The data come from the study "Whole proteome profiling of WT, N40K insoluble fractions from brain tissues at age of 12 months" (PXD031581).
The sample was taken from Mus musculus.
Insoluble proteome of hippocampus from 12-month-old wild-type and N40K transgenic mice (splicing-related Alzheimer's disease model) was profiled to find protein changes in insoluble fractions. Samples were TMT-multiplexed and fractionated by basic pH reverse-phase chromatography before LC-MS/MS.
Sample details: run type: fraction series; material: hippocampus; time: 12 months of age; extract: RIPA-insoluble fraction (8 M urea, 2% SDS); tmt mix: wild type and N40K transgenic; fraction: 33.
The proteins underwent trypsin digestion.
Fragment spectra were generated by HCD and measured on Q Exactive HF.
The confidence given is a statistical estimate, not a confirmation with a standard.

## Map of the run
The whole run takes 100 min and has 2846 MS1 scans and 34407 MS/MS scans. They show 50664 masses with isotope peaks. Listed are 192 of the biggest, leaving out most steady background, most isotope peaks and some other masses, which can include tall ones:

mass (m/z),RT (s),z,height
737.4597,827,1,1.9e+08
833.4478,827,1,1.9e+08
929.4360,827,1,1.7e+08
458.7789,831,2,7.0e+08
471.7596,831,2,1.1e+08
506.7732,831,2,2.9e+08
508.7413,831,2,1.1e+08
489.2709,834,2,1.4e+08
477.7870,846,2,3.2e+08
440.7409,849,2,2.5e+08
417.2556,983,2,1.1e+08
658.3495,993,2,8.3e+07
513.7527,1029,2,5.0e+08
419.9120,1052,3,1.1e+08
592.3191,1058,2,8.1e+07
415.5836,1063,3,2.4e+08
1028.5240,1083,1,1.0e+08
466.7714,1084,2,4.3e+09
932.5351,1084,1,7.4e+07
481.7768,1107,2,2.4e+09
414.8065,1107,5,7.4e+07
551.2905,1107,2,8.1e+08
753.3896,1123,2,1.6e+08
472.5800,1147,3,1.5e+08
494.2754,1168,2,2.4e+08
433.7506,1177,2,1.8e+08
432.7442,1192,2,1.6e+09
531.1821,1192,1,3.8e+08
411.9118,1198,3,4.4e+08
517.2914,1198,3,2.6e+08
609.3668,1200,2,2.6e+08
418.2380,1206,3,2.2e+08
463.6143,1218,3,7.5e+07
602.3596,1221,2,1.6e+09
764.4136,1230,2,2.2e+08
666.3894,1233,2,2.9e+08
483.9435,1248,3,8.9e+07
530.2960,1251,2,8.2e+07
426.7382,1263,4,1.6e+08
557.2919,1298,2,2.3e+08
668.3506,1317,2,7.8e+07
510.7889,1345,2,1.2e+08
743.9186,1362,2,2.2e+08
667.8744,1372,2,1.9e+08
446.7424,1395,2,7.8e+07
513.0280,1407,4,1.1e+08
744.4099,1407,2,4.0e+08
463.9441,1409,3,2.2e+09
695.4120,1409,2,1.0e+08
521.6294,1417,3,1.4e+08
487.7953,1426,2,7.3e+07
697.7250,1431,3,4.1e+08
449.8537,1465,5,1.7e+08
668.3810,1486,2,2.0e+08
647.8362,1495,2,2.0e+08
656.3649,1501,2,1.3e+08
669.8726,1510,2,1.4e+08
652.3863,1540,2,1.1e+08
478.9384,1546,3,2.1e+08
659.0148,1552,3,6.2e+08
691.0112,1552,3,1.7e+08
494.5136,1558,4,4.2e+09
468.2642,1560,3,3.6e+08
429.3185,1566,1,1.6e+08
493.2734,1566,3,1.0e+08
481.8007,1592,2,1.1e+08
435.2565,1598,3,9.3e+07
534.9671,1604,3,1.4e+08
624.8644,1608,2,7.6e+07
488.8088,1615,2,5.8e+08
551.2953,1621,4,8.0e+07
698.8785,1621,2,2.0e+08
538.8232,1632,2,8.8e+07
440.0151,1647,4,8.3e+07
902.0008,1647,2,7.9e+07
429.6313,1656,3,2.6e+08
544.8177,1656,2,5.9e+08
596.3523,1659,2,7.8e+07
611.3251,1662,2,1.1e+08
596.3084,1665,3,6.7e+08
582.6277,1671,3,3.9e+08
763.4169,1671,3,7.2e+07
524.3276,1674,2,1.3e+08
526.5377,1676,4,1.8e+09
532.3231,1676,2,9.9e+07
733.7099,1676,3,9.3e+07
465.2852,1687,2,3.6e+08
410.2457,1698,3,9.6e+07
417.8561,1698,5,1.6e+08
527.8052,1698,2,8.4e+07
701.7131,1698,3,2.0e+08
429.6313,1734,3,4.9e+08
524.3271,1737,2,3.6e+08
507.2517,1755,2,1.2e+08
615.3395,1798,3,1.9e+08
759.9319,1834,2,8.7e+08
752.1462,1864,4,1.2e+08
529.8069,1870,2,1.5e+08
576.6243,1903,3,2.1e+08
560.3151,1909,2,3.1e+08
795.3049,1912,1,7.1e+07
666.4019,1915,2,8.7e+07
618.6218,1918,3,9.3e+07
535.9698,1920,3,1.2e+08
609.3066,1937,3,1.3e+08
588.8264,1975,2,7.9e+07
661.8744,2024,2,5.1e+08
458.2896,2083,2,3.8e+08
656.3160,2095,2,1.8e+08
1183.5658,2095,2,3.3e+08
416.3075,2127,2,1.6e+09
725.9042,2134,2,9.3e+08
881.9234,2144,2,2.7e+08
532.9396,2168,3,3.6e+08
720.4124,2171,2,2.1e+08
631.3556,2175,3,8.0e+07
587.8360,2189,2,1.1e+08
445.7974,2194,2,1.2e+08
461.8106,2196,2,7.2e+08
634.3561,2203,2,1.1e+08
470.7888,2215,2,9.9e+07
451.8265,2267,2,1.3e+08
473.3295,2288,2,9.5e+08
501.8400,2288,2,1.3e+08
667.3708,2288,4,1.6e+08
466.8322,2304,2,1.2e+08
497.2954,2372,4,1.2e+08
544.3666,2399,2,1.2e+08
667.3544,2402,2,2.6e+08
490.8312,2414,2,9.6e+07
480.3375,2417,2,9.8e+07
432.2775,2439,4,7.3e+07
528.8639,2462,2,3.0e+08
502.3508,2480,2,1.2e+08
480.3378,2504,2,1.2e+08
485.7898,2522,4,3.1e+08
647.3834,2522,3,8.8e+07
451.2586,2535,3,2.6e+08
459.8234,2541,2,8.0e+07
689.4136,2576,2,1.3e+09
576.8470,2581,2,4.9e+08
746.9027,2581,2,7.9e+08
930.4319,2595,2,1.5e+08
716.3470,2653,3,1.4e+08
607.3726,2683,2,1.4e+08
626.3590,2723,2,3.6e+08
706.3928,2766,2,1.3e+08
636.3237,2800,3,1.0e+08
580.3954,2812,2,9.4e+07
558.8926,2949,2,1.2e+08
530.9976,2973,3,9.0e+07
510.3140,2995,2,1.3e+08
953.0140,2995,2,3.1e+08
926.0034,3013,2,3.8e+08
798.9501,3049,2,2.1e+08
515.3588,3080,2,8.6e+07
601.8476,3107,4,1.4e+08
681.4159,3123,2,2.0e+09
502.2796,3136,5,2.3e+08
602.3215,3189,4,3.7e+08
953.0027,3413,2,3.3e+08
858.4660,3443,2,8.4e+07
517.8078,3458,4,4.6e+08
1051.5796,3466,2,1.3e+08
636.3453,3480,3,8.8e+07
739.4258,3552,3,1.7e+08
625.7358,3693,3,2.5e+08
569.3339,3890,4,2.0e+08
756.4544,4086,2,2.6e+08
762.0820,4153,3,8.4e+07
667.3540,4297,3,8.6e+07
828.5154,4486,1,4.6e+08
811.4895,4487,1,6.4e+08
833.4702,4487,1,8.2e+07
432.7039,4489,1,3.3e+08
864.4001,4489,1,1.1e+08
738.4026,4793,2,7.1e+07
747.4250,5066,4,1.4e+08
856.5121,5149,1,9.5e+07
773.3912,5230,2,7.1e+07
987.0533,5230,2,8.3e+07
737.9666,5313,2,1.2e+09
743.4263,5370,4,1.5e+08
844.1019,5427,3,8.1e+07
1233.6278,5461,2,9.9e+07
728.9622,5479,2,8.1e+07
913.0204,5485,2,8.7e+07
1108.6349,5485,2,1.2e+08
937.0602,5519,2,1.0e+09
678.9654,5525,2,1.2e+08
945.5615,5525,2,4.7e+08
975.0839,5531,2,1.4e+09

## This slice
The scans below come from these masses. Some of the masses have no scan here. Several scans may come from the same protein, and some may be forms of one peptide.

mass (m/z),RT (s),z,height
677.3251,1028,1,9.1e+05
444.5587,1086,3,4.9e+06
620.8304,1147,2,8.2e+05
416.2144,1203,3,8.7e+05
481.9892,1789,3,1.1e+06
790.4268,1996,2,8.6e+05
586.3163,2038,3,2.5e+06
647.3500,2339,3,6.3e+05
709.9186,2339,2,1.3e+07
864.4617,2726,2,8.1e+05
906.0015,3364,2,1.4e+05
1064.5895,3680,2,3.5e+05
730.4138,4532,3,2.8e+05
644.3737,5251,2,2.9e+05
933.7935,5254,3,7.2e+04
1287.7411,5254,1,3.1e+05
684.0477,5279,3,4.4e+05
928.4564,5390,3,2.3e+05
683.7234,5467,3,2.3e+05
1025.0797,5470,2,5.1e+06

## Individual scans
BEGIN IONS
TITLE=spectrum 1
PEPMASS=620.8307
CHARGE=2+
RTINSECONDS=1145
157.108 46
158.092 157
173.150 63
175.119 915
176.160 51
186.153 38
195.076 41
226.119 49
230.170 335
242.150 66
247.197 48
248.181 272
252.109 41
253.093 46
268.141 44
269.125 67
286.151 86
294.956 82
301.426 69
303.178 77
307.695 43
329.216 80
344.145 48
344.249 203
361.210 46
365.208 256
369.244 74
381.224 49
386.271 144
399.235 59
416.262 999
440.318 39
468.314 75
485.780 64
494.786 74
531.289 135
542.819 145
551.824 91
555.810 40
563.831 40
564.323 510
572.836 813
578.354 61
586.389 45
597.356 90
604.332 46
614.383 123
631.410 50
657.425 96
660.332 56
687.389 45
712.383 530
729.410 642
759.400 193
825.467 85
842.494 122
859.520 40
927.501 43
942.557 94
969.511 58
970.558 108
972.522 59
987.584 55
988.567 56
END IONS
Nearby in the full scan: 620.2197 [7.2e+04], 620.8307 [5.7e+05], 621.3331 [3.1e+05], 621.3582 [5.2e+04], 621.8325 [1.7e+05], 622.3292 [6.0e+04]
Ranking: no peptide assigned

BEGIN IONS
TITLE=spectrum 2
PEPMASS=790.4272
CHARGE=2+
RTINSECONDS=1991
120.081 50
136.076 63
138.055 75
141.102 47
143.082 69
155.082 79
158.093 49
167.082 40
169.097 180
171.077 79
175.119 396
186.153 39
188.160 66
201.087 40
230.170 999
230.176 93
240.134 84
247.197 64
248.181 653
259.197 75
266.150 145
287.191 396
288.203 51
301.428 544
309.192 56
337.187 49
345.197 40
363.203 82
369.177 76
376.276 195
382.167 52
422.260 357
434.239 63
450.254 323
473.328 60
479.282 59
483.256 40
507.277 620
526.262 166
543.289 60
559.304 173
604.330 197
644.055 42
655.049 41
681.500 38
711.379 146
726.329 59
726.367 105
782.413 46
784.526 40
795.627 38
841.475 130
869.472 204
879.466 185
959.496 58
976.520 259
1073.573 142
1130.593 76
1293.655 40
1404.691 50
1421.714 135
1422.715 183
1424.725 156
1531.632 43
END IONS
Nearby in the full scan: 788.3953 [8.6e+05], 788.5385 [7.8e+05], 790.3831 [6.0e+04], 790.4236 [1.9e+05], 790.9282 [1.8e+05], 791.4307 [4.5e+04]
Ranking: {"[TMT6plex]-GYGPPPAPAPAAER": "99%"}
Protein: Microtubule cross-linking factor 2 (Mtcl2, E1U8D0)
Fragment annotation:
immonium Y: 136.076
int(PA-CO): 141.102
int(AA): 143.082
int(GP): 155.082
y1-NH3: 158.093
int(PA): 169.097
y1: 175.119
int(AE): 201.087
cleaved tag: 230.170
int(APA): 240.134
a1: 259.197
int(PPA): 266.150
b1: 287.191
int(PAPA): 337.187
int(PPPA): 363.203
int(PAAE): 369.177
a2: 422.260
int(PPAPA): 434.239
b2: 450.254
a3: 479.282
b3: 507.277
y5-NH3: 526.262
y5: 543.289
b4: 604.330
y7: 711.379
y8: 782.413
a7: 841.475
b7: 869.472
y9: 879.466
y10-NH3: 959.496
y10: 976.520
y11: 1073.573
y12: 1130.593
y13: 1293.655

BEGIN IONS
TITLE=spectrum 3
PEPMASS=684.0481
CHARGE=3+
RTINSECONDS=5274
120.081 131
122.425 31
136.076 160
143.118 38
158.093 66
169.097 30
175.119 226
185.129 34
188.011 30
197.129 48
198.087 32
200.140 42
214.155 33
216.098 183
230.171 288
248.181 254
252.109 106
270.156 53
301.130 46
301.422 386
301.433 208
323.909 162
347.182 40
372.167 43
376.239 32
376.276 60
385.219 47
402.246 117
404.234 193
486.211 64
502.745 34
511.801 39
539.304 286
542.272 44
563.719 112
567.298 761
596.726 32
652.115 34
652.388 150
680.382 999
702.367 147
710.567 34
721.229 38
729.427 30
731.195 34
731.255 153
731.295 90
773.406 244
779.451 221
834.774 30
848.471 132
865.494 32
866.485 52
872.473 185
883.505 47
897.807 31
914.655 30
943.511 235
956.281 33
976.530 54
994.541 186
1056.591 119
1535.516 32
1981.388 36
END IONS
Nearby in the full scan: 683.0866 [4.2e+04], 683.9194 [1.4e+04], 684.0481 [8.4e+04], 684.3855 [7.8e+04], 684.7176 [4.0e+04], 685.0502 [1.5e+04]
Ranking: {"[TMT6plex]-SSYIVSQIAVAYHNIR": "99%"}
Protein: Cell division cycle protein 23 homolog (Cdc23, Q8BGZ4)
Fragment annotation:
immonium Y: 136.076
y1-NH3: 158.093
y1: 175.119
int(IA): 185.129
int(SQ-H2O): 198.087
int(SQ): 216.098
cleaved tag: 230.171
int(HN): 252.109
y4++: 270.156
int(YH): 301.130
int(AYH): 372.167
a2: 376.239
y3-NH3: 385.219
y3: 402.246
b2: 404.234
int(AYHN): 486.211
y4: 539.304
b3: 567.298
a4: 652.388
b4: 680.382
y5: 702.367
y6: 773.406
b5: 779.451
b6-H2O: 848.471
b6: 866.485
y7: 872.473
y8: 943.511
b7-H2O: 976.530
b7: 994.541
y9: 1056.591

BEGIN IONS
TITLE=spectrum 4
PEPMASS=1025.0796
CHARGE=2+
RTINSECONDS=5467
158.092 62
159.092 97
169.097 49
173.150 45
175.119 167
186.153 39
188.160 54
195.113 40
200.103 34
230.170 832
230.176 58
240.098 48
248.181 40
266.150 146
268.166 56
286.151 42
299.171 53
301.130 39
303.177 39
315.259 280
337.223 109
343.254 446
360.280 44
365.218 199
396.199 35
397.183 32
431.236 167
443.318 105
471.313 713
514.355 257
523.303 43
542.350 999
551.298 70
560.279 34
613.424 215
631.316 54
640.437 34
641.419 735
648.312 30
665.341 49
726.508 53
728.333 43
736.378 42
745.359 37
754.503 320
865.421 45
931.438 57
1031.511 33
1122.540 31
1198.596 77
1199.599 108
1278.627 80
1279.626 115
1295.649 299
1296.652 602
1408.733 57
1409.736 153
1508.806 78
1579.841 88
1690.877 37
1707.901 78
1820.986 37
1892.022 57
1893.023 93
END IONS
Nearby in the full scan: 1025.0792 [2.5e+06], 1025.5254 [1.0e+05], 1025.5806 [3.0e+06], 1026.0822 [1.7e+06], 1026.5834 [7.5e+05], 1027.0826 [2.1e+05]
Ranking: {"[TMT6plex]-LQAVLPPAVWNAEQQR": "99%"}
Protein: SH3-containing GRB2-like protein 3-interacting protein 1 (Sgip1, Q8VD37)
Fragment annotation:
y1-NH3: 158.092
immonium W: 159.092
int(PA): 169.097
y1: 175.119
int(PP): 195.113
int(QA): 200.103
cleaved tag: 230.170
int(PPA): 266.150
int(PAV): 268.166
y2-NH3: 286.151
int(QAV): 299.171
int(WN): 301.130
y2: 303.177
a1: 315.259
b1: 343.254
int(PPAV): 365.218
y3: 431.236
a2: 443.318
b2: 471.313
a3: 514.355
b3: 542.350
int(PPAVW): 551.298
y4: 560.279
a4: 613.424
y5: 631.316
b4: 641.419
int(PPAVWN): 665.341
a5: 726.508
y6-NH3: 728.333
y6: 745.359
b5: 754.503
y7: 931.438
y10: 1198.596
y10 M+1: 1199.599
y11-NH3: 1278.627
y11-NH3 M+1: 1279.626
y11: 1295.649
y12: 1408.733

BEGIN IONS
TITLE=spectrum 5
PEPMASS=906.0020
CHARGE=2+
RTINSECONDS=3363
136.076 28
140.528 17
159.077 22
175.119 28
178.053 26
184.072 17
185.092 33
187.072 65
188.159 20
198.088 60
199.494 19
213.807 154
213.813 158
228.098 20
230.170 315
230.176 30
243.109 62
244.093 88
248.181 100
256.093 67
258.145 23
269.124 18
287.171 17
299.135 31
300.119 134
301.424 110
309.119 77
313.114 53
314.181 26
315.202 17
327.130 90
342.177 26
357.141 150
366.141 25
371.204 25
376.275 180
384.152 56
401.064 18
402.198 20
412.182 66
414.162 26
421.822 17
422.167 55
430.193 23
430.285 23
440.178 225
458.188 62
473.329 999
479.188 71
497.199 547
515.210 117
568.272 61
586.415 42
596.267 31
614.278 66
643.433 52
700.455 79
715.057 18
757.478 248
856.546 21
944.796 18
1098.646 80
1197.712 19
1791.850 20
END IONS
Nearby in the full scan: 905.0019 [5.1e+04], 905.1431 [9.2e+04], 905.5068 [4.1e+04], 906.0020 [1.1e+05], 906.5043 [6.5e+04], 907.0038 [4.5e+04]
Ranking: {"[Acetyl]-AADGTGVVGGGAVGGGLPK[TMT6plex]": "99%"}
Protein: Choline/ethanolamine kinase (Chkb, O55229)
Fragment annotation:
int(GT): 159.077
b2: 185.092
int(AD): 187.072
cleaved tag: 230.170
int(GGGA): 243.109
int(ADG): 244.093
int(TGV): 258.145
b3: 300.119
b4: 357.141
y1: 376.275
a5: 430.193
b5-H2O: 440.178
b5: 458.188
y2: 473.329
b6-H2O: 497.199
b6: 515.210
y3: 586.415
b7-H2O: 596.267
b7: 614.278
y4: 643.433
y5: 700.455
y6: 757.478
y7: 856.546
y11: 1098.646
y12: 1197.712

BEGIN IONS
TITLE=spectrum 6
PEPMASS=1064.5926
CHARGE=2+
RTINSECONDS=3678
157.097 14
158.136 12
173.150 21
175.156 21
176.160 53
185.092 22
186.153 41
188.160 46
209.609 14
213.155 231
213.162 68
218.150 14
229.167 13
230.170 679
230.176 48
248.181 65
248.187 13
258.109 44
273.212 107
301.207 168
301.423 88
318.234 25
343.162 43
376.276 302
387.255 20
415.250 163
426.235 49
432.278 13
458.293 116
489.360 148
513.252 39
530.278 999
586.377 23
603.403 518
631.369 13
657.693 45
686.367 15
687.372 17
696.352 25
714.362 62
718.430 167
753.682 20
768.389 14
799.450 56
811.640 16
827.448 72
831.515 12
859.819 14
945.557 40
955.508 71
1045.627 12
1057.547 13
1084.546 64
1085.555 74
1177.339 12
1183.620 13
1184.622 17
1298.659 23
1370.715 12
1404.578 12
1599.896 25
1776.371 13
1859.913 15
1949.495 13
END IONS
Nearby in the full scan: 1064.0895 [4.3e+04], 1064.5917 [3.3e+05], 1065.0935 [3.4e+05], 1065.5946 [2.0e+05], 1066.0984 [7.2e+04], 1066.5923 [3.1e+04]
Ranking: {"[TMT6plex]-ANDPSLQEVNLN[Deamidated]NIK[TMT6plex]": "99%"}
Protein: Tropomodulin-2 (Tmod2, Q9JKK7)
Fragment annotation:
int(PS-CO): 157.097
int(PS): 185.092
cleaved tag: 230.170
int(QE): 258.109
a1: 273.212
b1: 301.207
int(EVN): 343.162
y1: 376.276
a2: 387.255
b2: 415.250
int(PSLQ): 426.235
y2: 489.360
b3-NH3: 513.252
b3: 530.278
y3-NH3: 586.377
y3: 603.403
a5: 686.367
b5-H2O: 696.352
b5: 714.362
y4: 718.430
a6: 799.450
b6: 827.448
y5: 831.515
y6: 945.557
b7: 955.508
b8: 1084.546
b8 M+1: 1085.555
b9: 1183.620
b9 M+1: 1184.622

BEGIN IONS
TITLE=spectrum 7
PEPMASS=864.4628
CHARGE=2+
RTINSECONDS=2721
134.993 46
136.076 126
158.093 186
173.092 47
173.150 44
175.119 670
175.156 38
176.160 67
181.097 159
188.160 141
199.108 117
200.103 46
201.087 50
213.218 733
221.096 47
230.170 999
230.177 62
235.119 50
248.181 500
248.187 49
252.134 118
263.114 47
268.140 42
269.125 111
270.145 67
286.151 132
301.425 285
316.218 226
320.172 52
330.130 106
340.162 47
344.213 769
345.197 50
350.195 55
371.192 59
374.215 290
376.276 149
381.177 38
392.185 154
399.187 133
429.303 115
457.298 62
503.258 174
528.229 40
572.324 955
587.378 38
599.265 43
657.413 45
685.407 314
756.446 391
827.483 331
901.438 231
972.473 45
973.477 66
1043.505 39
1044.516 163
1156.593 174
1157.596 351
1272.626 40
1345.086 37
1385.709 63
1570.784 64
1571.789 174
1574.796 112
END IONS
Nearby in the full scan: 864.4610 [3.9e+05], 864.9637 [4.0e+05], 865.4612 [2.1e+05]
Ranking: {"[TMT6plex]-NLDLAAPTAEEAQR": "99%"}
Protein: 1-phosphatidylinositol 4,5-bisphosphate phosphodiesterase delta-3 (Plcd3, Q8K2J0)
Fragment annotation:
y1-NH3: 158.093
int(TA): 173.092
y1: 175.119
int(PT-H2O): 181.097
int(PT): 199.108
int(AQ): 200.103
int(AE): 201.087
cleaved tag: 230.170
int(APT-H2O): 252.134
int(APT): 270.145
y2-NH3: 286.151
a1: 316.218
int(AEE): 330.130
b1: 344.213
int(DLAA): 371.192
y3: 374.215
int(PTAE): 399.187
a2: 429.303
b2: 457.298
y4: 503.258
int(PTAEE): 528.229
b3: 572.324
int(PTAEEA): 599.265
a4: 657.413
b4: 685.407
b5: 756.446
b6: 827.483
y8: 901.438
y9: 972.473
y10: 1043.505
y11: 1156.593

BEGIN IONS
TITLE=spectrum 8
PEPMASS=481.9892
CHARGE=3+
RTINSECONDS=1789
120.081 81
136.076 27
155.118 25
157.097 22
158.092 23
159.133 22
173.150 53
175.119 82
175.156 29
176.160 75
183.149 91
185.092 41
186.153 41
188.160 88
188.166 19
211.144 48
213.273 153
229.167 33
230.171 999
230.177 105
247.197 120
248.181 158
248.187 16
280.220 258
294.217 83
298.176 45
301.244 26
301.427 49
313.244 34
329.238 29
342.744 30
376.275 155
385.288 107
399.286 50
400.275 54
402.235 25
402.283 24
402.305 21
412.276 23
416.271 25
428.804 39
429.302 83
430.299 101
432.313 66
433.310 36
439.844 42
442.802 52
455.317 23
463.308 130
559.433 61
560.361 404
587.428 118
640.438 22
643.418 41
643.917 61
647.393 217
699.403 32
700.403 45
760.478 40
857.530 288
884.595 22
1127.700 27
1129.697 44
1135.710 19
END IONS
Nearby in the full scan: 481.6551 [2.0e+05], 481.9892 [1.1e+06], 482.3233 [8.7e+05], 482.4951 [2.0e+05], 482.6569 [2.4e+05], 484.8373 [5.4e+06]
Ranking: {"[TMT6plex]-K[TMT6plex]PLSPSK[TMT6plex]": "99%"}
Protein: PR domain zinc finger protein 2 (Prdm2, A2A7B5)
Fragment annotation:
cleaved tag: 230.171
b1++: 294.217
int(PLS): 298.176
b2++: 342.744
y1: 376.275
b3++: 399.286
b4++: 442.802
y2: 463.308
a1: 559.433
y3: 560.361
b1: 587.428
y4: 647.393
y5: 760.478
y6: 857.530
b4: 884.595

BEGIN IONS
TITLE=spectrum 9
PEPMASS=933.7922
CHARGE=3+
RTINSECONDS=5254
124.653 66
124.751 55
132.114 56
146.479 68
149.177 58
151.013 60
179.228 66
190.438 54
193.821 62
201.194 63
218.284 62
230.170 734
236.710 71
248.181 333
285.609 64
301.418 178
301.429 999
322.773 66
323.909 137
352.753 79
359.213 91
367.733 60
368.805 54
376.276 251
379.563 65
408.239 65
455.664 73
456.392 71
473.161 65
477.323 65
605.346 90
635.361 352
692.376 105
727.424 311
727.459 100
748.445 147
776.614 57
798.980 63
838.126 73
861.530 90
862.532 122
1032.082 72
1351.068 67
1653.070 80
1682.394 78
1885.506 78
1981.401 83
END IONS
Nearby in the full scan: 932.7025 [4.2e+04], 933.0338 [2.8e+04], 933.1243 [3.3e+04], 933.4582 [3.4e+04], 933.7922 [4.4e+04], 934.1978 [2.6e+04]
Ranking: {"[TMT6plex]-ELYLLM[Oxidation]EEEEMNAQHSDNK[TMT6plex] selected as M+2": "45%", "[TMT6plex]-ELYLLMEEEEM[Oxidation]NAQHSDNK[TMT6plex] selected as M+2": "45%"}
Protein: Microtubule cross-linking factor 2 (Mtcl2, E1U8D0)
Fragment annotation (first sequence):
cleaved tag: 230.170
b1: 359.213
y1: 376.276
y3: 605.346
b3: 635.361
y4: 692.376
b4: 748.445
b5: 861.530
b5 M+1: 862.532

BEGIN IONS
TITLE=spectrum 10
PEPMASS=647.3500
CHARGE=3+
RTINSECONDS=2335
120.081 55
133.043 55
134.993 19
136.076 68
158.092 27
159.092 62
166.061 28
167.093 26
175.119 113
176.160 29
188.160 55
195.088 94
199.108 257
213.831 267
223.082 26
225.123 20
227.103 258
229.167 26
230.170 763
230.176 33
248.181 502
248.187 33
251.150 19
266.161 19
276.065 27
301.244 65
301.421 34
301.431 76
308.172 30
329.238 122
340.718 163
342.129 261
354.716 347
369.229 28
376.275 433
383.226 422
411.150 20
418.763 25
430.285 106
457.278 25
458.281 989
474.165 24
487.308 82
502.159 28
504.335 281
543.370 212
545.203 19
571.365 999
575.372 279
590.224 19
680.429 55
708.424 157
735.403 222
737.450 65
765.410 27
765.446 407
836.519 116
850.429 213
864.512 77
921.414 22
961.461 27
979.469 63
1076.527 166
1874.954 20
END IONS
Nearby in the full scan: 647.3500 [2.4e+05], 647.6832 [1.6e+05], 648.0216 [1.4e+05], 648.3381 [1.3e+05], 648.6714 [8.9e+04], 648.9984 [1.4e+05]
Ranking: {"[TMT6plex]-VEIHGVPEDC[Carbamidomethyl]AQK[TMT6plex]": "99%"}
Protein: 1-phosphatidylinositol 4,5-bisphosphate phosphodiesterase delta-3 (Plcd3, Q8K2J0)
Fragment annotation:
immonium C(cam): 133.043
int(HG-CO): 167.093
int(HG): 195.088
int(PE-CO): 199.108
int(PE): 227.103
cleaved tag: 230.170
int(IH): 251.150
int(DC[Carbamidomethyl]): 276.065
a1: 301.244
int(IHG): 308.172
b1: 329.238
int(PED): 342.129
b4++: 354.716
y1: 376.275
b5++: 383.226
a2: 430.285
b2: 458.281
y2-NH3: 487.308
int(PEDC[Carbamidomethyl]): 502.159
y2: 504.335
a3: 543.370
b3: 571.365
y3: 575.372
a4: 680.429
b4: 708.424
y4: 735.403
a5: 737.450
b5: 765.446
a6: 836.519
y5: 850.429
b6: 864.512
y6-H2O: 961.461
y6: 979.469
y7: 1076.527

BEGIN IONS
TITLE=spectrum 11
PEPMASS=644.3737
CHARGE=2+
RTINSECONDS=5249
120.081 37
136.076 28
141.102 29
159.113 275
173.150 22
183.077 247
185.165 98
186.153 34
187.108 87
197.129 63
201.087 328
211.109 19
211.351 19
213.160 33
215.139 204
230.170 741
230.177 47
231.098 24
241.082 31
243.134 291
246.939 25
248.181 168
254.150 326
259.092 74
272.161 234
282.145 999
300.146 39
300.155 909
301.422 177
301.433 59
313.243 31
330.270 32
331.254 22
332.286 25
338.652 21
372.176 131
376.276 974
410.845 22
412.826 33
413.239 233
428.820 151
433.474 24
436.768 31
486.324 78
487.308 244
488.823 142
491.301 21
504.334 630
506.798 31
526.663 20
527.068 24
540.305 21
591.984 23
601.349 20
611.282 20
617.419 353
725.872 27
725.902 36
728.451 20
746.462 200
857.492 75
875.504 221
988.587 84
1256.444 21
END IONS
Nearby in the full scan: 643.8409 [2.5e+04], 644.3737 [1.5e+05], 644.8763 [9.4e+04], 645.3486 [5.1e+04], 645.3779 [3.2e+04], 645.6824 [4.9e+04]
Ranking: {"[Acetyl]-ASVLEELQK[TMT6plex]": "99%"}
Protein: Calcyclin-binding protein (Cacybp, Q9CXW3)
Fragment annotation:
int(SV-CO): 159.113
b2-H2O: 183.077
int(VL-CO): 185.165
int(SV): 187.108
b2: 201.087
int(VL): 213.160
int(LE-CO): 215.139
cleaved tag: 230.170
int(EE-CO): 231.098
int(EE-H2O): 241.082
int(LE): 243.134
int(EE): 259.092
a3: 272.161
b3-H2O: 282.145
b3: 300.155
int(LEE): 372.176
y1: 376.276
b4: 413.239
y2-H2O: 486.324
y2-NH3: 487.308
y2: 504.334
y3: 617.419
y4-H2O: 728.451
y4: 746.462
y5-H2O: 857.492
y5: 875.504
y6: 988.587

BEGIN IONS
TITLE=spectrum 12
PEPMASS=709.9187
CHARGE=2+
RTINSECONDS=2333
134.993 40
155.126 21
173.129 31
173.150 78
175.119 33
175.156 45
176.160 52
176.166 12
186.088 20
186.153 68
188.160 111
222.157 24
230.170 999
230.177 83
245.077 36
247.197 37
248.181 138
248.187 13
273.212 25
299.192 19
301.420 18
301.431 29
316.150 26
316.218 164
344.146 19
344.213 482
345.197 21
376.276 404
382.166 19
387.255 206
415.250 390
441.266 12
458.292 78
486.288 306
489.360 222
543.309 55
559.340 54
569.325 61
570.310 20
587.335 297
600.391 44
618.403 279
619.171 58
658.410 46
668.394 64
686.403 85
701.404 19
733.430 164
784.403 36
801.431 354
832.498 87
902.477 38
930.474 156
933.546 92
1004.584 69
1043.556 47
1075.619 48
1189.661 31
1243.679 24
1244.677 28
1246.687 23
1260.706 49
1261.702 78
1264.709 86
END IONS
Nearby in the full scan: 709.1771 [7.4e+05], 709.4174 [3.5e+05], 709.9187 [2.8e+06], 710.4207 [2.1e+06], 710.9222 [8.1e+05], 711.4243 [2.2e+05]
Ranking: {"[TMT6plex]-NAATVDELK[TMT6plex]": "99%"}
Protein: SH3-containing GRB2-like protein 3-interacting protein 1 (Sgip1, Q8VD37)
Fragment annotation:
cleaved tag: 230.170
int(DE): 245.077
int(TVD): 316.150
a1: 316.218
int(VDE): 344.146
b1: 344.213
y1: 376.276
a2: 387.255
b2: 415.250
a3: 458.292
b3: 486.288
y2: 489.360
a4: 559.340
b4-H2O: 569.325
b4-NH3: 570.310
b4: 587.335
y3-H2O: 600.391
y3: 618.403
a5: 658.410
b5-H2O: 668.394
b5: 686.403
precursor-NH3++: 701.404
y4: 733.430
b6-NH3: 784.403
b6: 801.431
y5: 832.498
a7: 902.477
b7: 930.474
y6: 933.546
y7: 1004.584
b8: 1043.556
y8: 1075.619

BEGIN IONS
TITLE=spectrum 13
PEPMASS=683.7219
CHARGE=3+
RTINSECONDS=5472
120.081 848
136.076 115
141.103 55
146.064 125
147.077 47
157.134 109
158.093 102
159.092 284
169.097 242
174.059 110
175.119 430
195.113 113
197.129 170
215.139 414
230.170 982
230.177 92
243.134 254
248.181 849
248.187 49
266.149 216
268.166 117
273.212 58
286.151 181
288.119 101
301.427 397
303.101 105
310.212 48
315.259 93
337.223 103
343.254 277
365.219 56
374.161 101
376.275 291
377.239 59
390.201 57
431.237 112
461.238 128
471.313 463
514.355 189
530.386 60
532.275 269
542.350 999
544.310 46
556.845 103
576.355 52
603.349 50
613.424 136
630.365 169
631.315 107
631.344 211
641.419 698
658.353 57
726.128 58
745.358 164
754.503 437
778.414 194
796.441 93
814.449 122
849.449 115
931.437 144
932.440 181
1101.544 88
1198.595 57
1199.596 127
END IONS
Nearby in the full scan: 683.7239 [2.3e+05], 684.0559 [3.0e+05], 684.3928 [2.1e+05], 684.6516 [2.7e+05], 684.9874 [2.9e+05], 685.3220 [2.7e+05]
The same neutral mass as scan 4, in a different charge state and at about the same time. Shared peaks include that scan's b4, b5, y1, y3, y5, y6, y7 and y10.
Ranking: {"[TMT6plex]-LQAVLPPAVWNAEQQR": "99%"}
Protein: SH3-containing GRB2-like protein 3-interacting protein 1 (Sgip1, Q8VD37)
Fragment annotation:
y1-NH3: 158.093
immonium W: 159.092
y1: 175.119
cleaved tag: 230.170
int(PPA): 266.149
int(PAV): 268.166
y2-NH3: 286.151
int(VLP): 310.212
a1: 315.259
b1: 343.254
int(PPAV): 365.219
y3: 431.237
b2: 471.313
a3: 514.355
b3: 542.350
a4: 613.424
y5: 631.315
b4: 641.419
y6: 745.358
b5: 754.503
y7: 931.437
y9: 1101.544
y10: 1198.595

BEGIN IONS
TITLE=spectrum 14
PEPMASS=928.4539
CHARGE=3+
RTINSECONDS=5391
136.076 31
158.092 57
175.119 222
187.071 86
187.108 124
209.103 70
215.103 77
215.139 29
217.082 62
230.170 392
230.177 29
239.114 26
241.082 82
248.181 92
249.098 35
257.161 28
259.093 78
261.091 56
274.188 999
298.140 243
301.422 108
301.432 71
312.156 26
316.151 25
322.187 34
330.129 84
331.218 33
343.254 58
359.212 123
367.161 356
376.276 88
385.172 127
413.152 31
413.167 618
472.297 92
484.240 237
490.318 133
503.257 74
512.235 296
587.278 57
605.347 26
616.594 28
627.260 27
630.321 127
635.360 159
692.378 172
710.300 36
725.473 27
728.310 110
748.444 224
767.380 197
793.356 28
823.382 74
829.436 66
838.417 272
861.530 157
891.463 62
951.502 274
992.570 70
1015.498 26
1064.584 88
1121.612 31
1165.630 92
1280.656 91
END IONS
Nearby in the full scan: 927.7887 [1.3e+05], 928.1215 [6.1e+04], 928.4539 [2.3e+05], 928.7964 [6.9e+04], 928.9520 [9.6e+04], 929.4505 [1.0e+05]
Ranking: {"[TMT6plex]-ELYLLMEEEEMNAQHSDNK[TMT6plex] selected as M+2": "50%", "[TMT6plex]-ELYLLMEEEEMN[Deamidated]AQHSDNK[TMT6plex] selected as M+1": "35%", "[TMT6plex]-ELYLLMEEEEMNAQ[Deamidated]HSDNK[TMT6plex] selected as M+1": "10%"}
Protein: Microtubule cross-linking factor 2 (Mtcl2, E1U8D0)
Fragment annotation (first sequence):
immonium Y: 136.076
cleaved tag: 230.170
a1: 331.218
b1: 359.212
y1: 376.276
b2: 472.297
y2: 490.318
y3: 605.347
b3: 635.360
y4: 692.378
b4: 748.444
y5: 829.436
b5: 861.530
b6: 992.570
b7: 1121.612

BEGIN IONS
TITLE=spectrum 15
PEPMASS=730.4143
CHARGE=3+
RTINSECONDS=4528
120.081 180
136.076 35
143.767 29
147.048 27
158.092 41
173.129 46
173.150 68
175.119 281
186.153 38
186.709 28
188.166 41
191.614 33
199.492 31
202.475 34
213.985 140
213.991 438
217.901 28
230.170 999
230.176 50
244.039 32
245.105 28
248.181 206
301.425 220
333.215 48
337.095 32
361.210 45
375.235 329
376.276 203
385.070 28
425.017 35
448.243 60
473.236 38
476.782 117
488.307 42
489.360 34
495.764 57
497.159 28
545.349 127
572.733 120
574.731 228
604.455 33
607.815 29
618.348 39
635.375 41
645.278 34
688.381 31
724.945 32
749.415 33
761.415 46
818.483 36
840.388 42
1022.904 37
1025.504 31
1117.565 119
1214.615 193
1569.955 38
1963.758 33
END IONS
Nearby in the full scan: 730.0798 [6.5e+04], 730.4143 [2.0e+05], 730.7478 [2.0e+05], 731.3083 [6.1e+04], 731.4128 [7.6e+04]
Ranking: {"[TMT6plex]-MSLGK[TMT6plex]PPQMSLADSLR": "99%"}
Protein: BCLAF1 and THRAP3 family member 3 (Bclaf3, A2AG58)
Fragment annotation:
y1-NH3: 158.092
y1: 175.119
cleaved tag: 230.170
a1: 333.215
b1: 361.210
y3: 375.235
b2: 448.243
y4-NH3: 473.236
b5++: 488.307
y11++: 607.815
b4: 618.348
b10-H2O++: 749.415
y7: 761.415
y10: 1117.565
y11: 1214.615

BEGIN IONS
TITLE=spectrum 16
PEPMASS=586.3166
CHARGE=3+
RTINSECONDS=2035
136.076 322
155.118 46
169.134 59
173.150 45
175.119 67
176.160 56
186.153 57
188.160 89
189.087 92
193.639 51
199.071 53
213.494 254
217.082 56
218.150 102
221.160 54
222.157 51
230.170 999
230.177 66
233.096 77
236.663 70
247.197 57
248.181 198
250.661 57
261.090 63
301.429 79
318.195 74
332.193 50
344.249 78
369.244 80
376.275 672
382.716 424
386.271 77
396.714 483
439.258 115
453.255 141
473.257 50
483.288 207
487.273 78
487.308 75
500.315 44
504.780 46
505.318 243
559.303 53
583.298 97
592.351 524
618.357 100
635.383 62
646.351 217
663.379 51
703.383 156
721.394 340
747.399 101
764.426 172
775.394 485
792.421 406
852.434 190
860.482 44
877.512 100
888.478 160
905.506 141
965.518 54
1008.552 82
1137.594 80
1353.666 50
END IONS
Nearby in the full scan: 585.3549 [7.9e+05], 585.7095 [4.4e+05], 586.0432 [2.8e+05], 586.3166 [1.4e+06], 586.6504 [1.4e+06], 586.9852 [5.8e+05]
Ranking: {"[TMT6plex]-RNYELMESEK[TMT6plex]": "99%"}
Protein: Erlin-2 (Erlin2, Q8BFZ9)
Fragment annotation:
immonium Y: 136.076
int(ES-CO): 189.087
b1++: 193.639
int(ES-H2O): 199.071
int(ES): 217.082
cleaved tag: 230.170
int(ME-CO): 233.096
b2++: 250.661
int(ME): 261.090
b3++: 332.193
y1: 376.275
b1: 386.271
b4++: 396.714
b5++: 453.255
b2-NH3: 483.288
y2-H2O: 487.308
b2: 500.315
y2: 505.318
b7++: 583.298
y3: 592.351
a3: 635.383
b3-NH3: 646.351
b3: 663.379
y4-H2O: 703.383
y4: 721.394
a4: 764.426
b4-NH3: 775.394
b4: 792.421
y5: 852.434
a5: 877.512
b5-NH3: 888.478
b5: 905.506
y6: 965.518
y9-H2O: 1353.666

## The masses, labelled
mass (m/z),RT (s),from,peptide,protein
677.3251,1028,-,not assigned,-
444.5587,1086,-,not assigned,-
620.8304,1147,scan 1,not assigned,-
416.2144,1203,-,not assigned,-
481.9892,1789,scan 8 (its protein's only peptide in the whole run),[TMT6plex]-K[TMT6plex]PLSPSK[TMT6plex],Prdm2 (rests on one peptide)
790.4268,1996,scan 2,[TMT6plex]-GYGPPPAPAPAAER,Mtcl2
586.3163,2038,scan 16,[TMT6plex]-RNYELMESEK[TMT6plex],Erlin2
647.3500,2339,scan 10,[TMT6plex]-VEIHGVPEDC[Carbamidomethyl]AQK[TMT6plex],Plcd3
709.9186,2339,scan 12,[TMT6plex]-NAATVDELK[TMT6plex],Sgip1
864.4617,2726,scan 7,[TMT6plex]-NLDLAAPTAEEAQR,Plcd3
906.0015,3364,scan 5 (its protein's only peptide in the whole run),[Acetyl]-AADGTGVVGGGAVGGGLPK[TMT6plex],Chkb (rests on one peptide)
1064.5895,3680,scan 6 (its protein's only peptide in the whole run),[TMT6plex]-ANDPSLQEVNLN[Deamidated]NIK[TMT6plex],Tmod2 (rests on one peptide)
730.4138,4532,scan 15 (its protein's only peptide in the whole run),[TMT6plex]-MSLGK[TMT6plex]PPQMSLADSLR,Bclaf3 (rests on one peptide)
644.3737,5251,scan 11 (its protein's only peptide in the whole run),[Acetyl]-ASVLEELQK[TMT6plex],Cacybp (rests on one peptide)
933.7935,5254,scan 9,[TMT6plex]-ELYLLM[Oxidation]EEEEMNAQHSDNK[TMT6plex] selected as M+2 (site uncertain),Mtcl2
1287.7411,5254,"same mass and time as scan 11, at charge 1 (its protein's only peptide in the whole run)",[Acetyl]-ASVLEELQK[TMT6plex],Cacybp (rests on one peptide)
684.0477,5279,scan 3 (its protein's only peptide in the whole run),[TMT6plex]-SSYIVSQIAVAYHNIR,Cdc23 (rests on one peptide)
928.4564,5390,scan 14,[TMT6plex]-ELYLLMEEEEMNAQHSDNK[TMT6plex] selected as M+2 (uncertain),Mtcl2
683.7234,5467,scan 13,[TMT6plex]-LQAVLPPAVWNAEQQR,Sgip1
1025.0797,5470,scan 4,[TMT6plex]-LQAVLPPAVWNAEQQR,Sgip1

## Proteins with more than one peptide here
- Scans 2, 9 and 14: 2 peptides of Microtubule cross-linking factor 2 (Mtcl2, E1U8D0). These scans cover residues 12-25 and 940-958 of its 1654 residues.
- Scans 4, 12 and 13: 2 peptides of SH3-containing GRB2-like protein 3-interacting protein 1 (Sgip1, Q8VD37). These scans cover residues 132-140 and 714-729 of its 806 residues.
- Scans 7 and 10: 2 peptides of 1-phosphatidylinositol 4,5-bisphosphate phosphodiesterase delta-3 (Plcd3, Q8K2J0). These scans cover residues 145-158 and 686-698 of its 785 residues.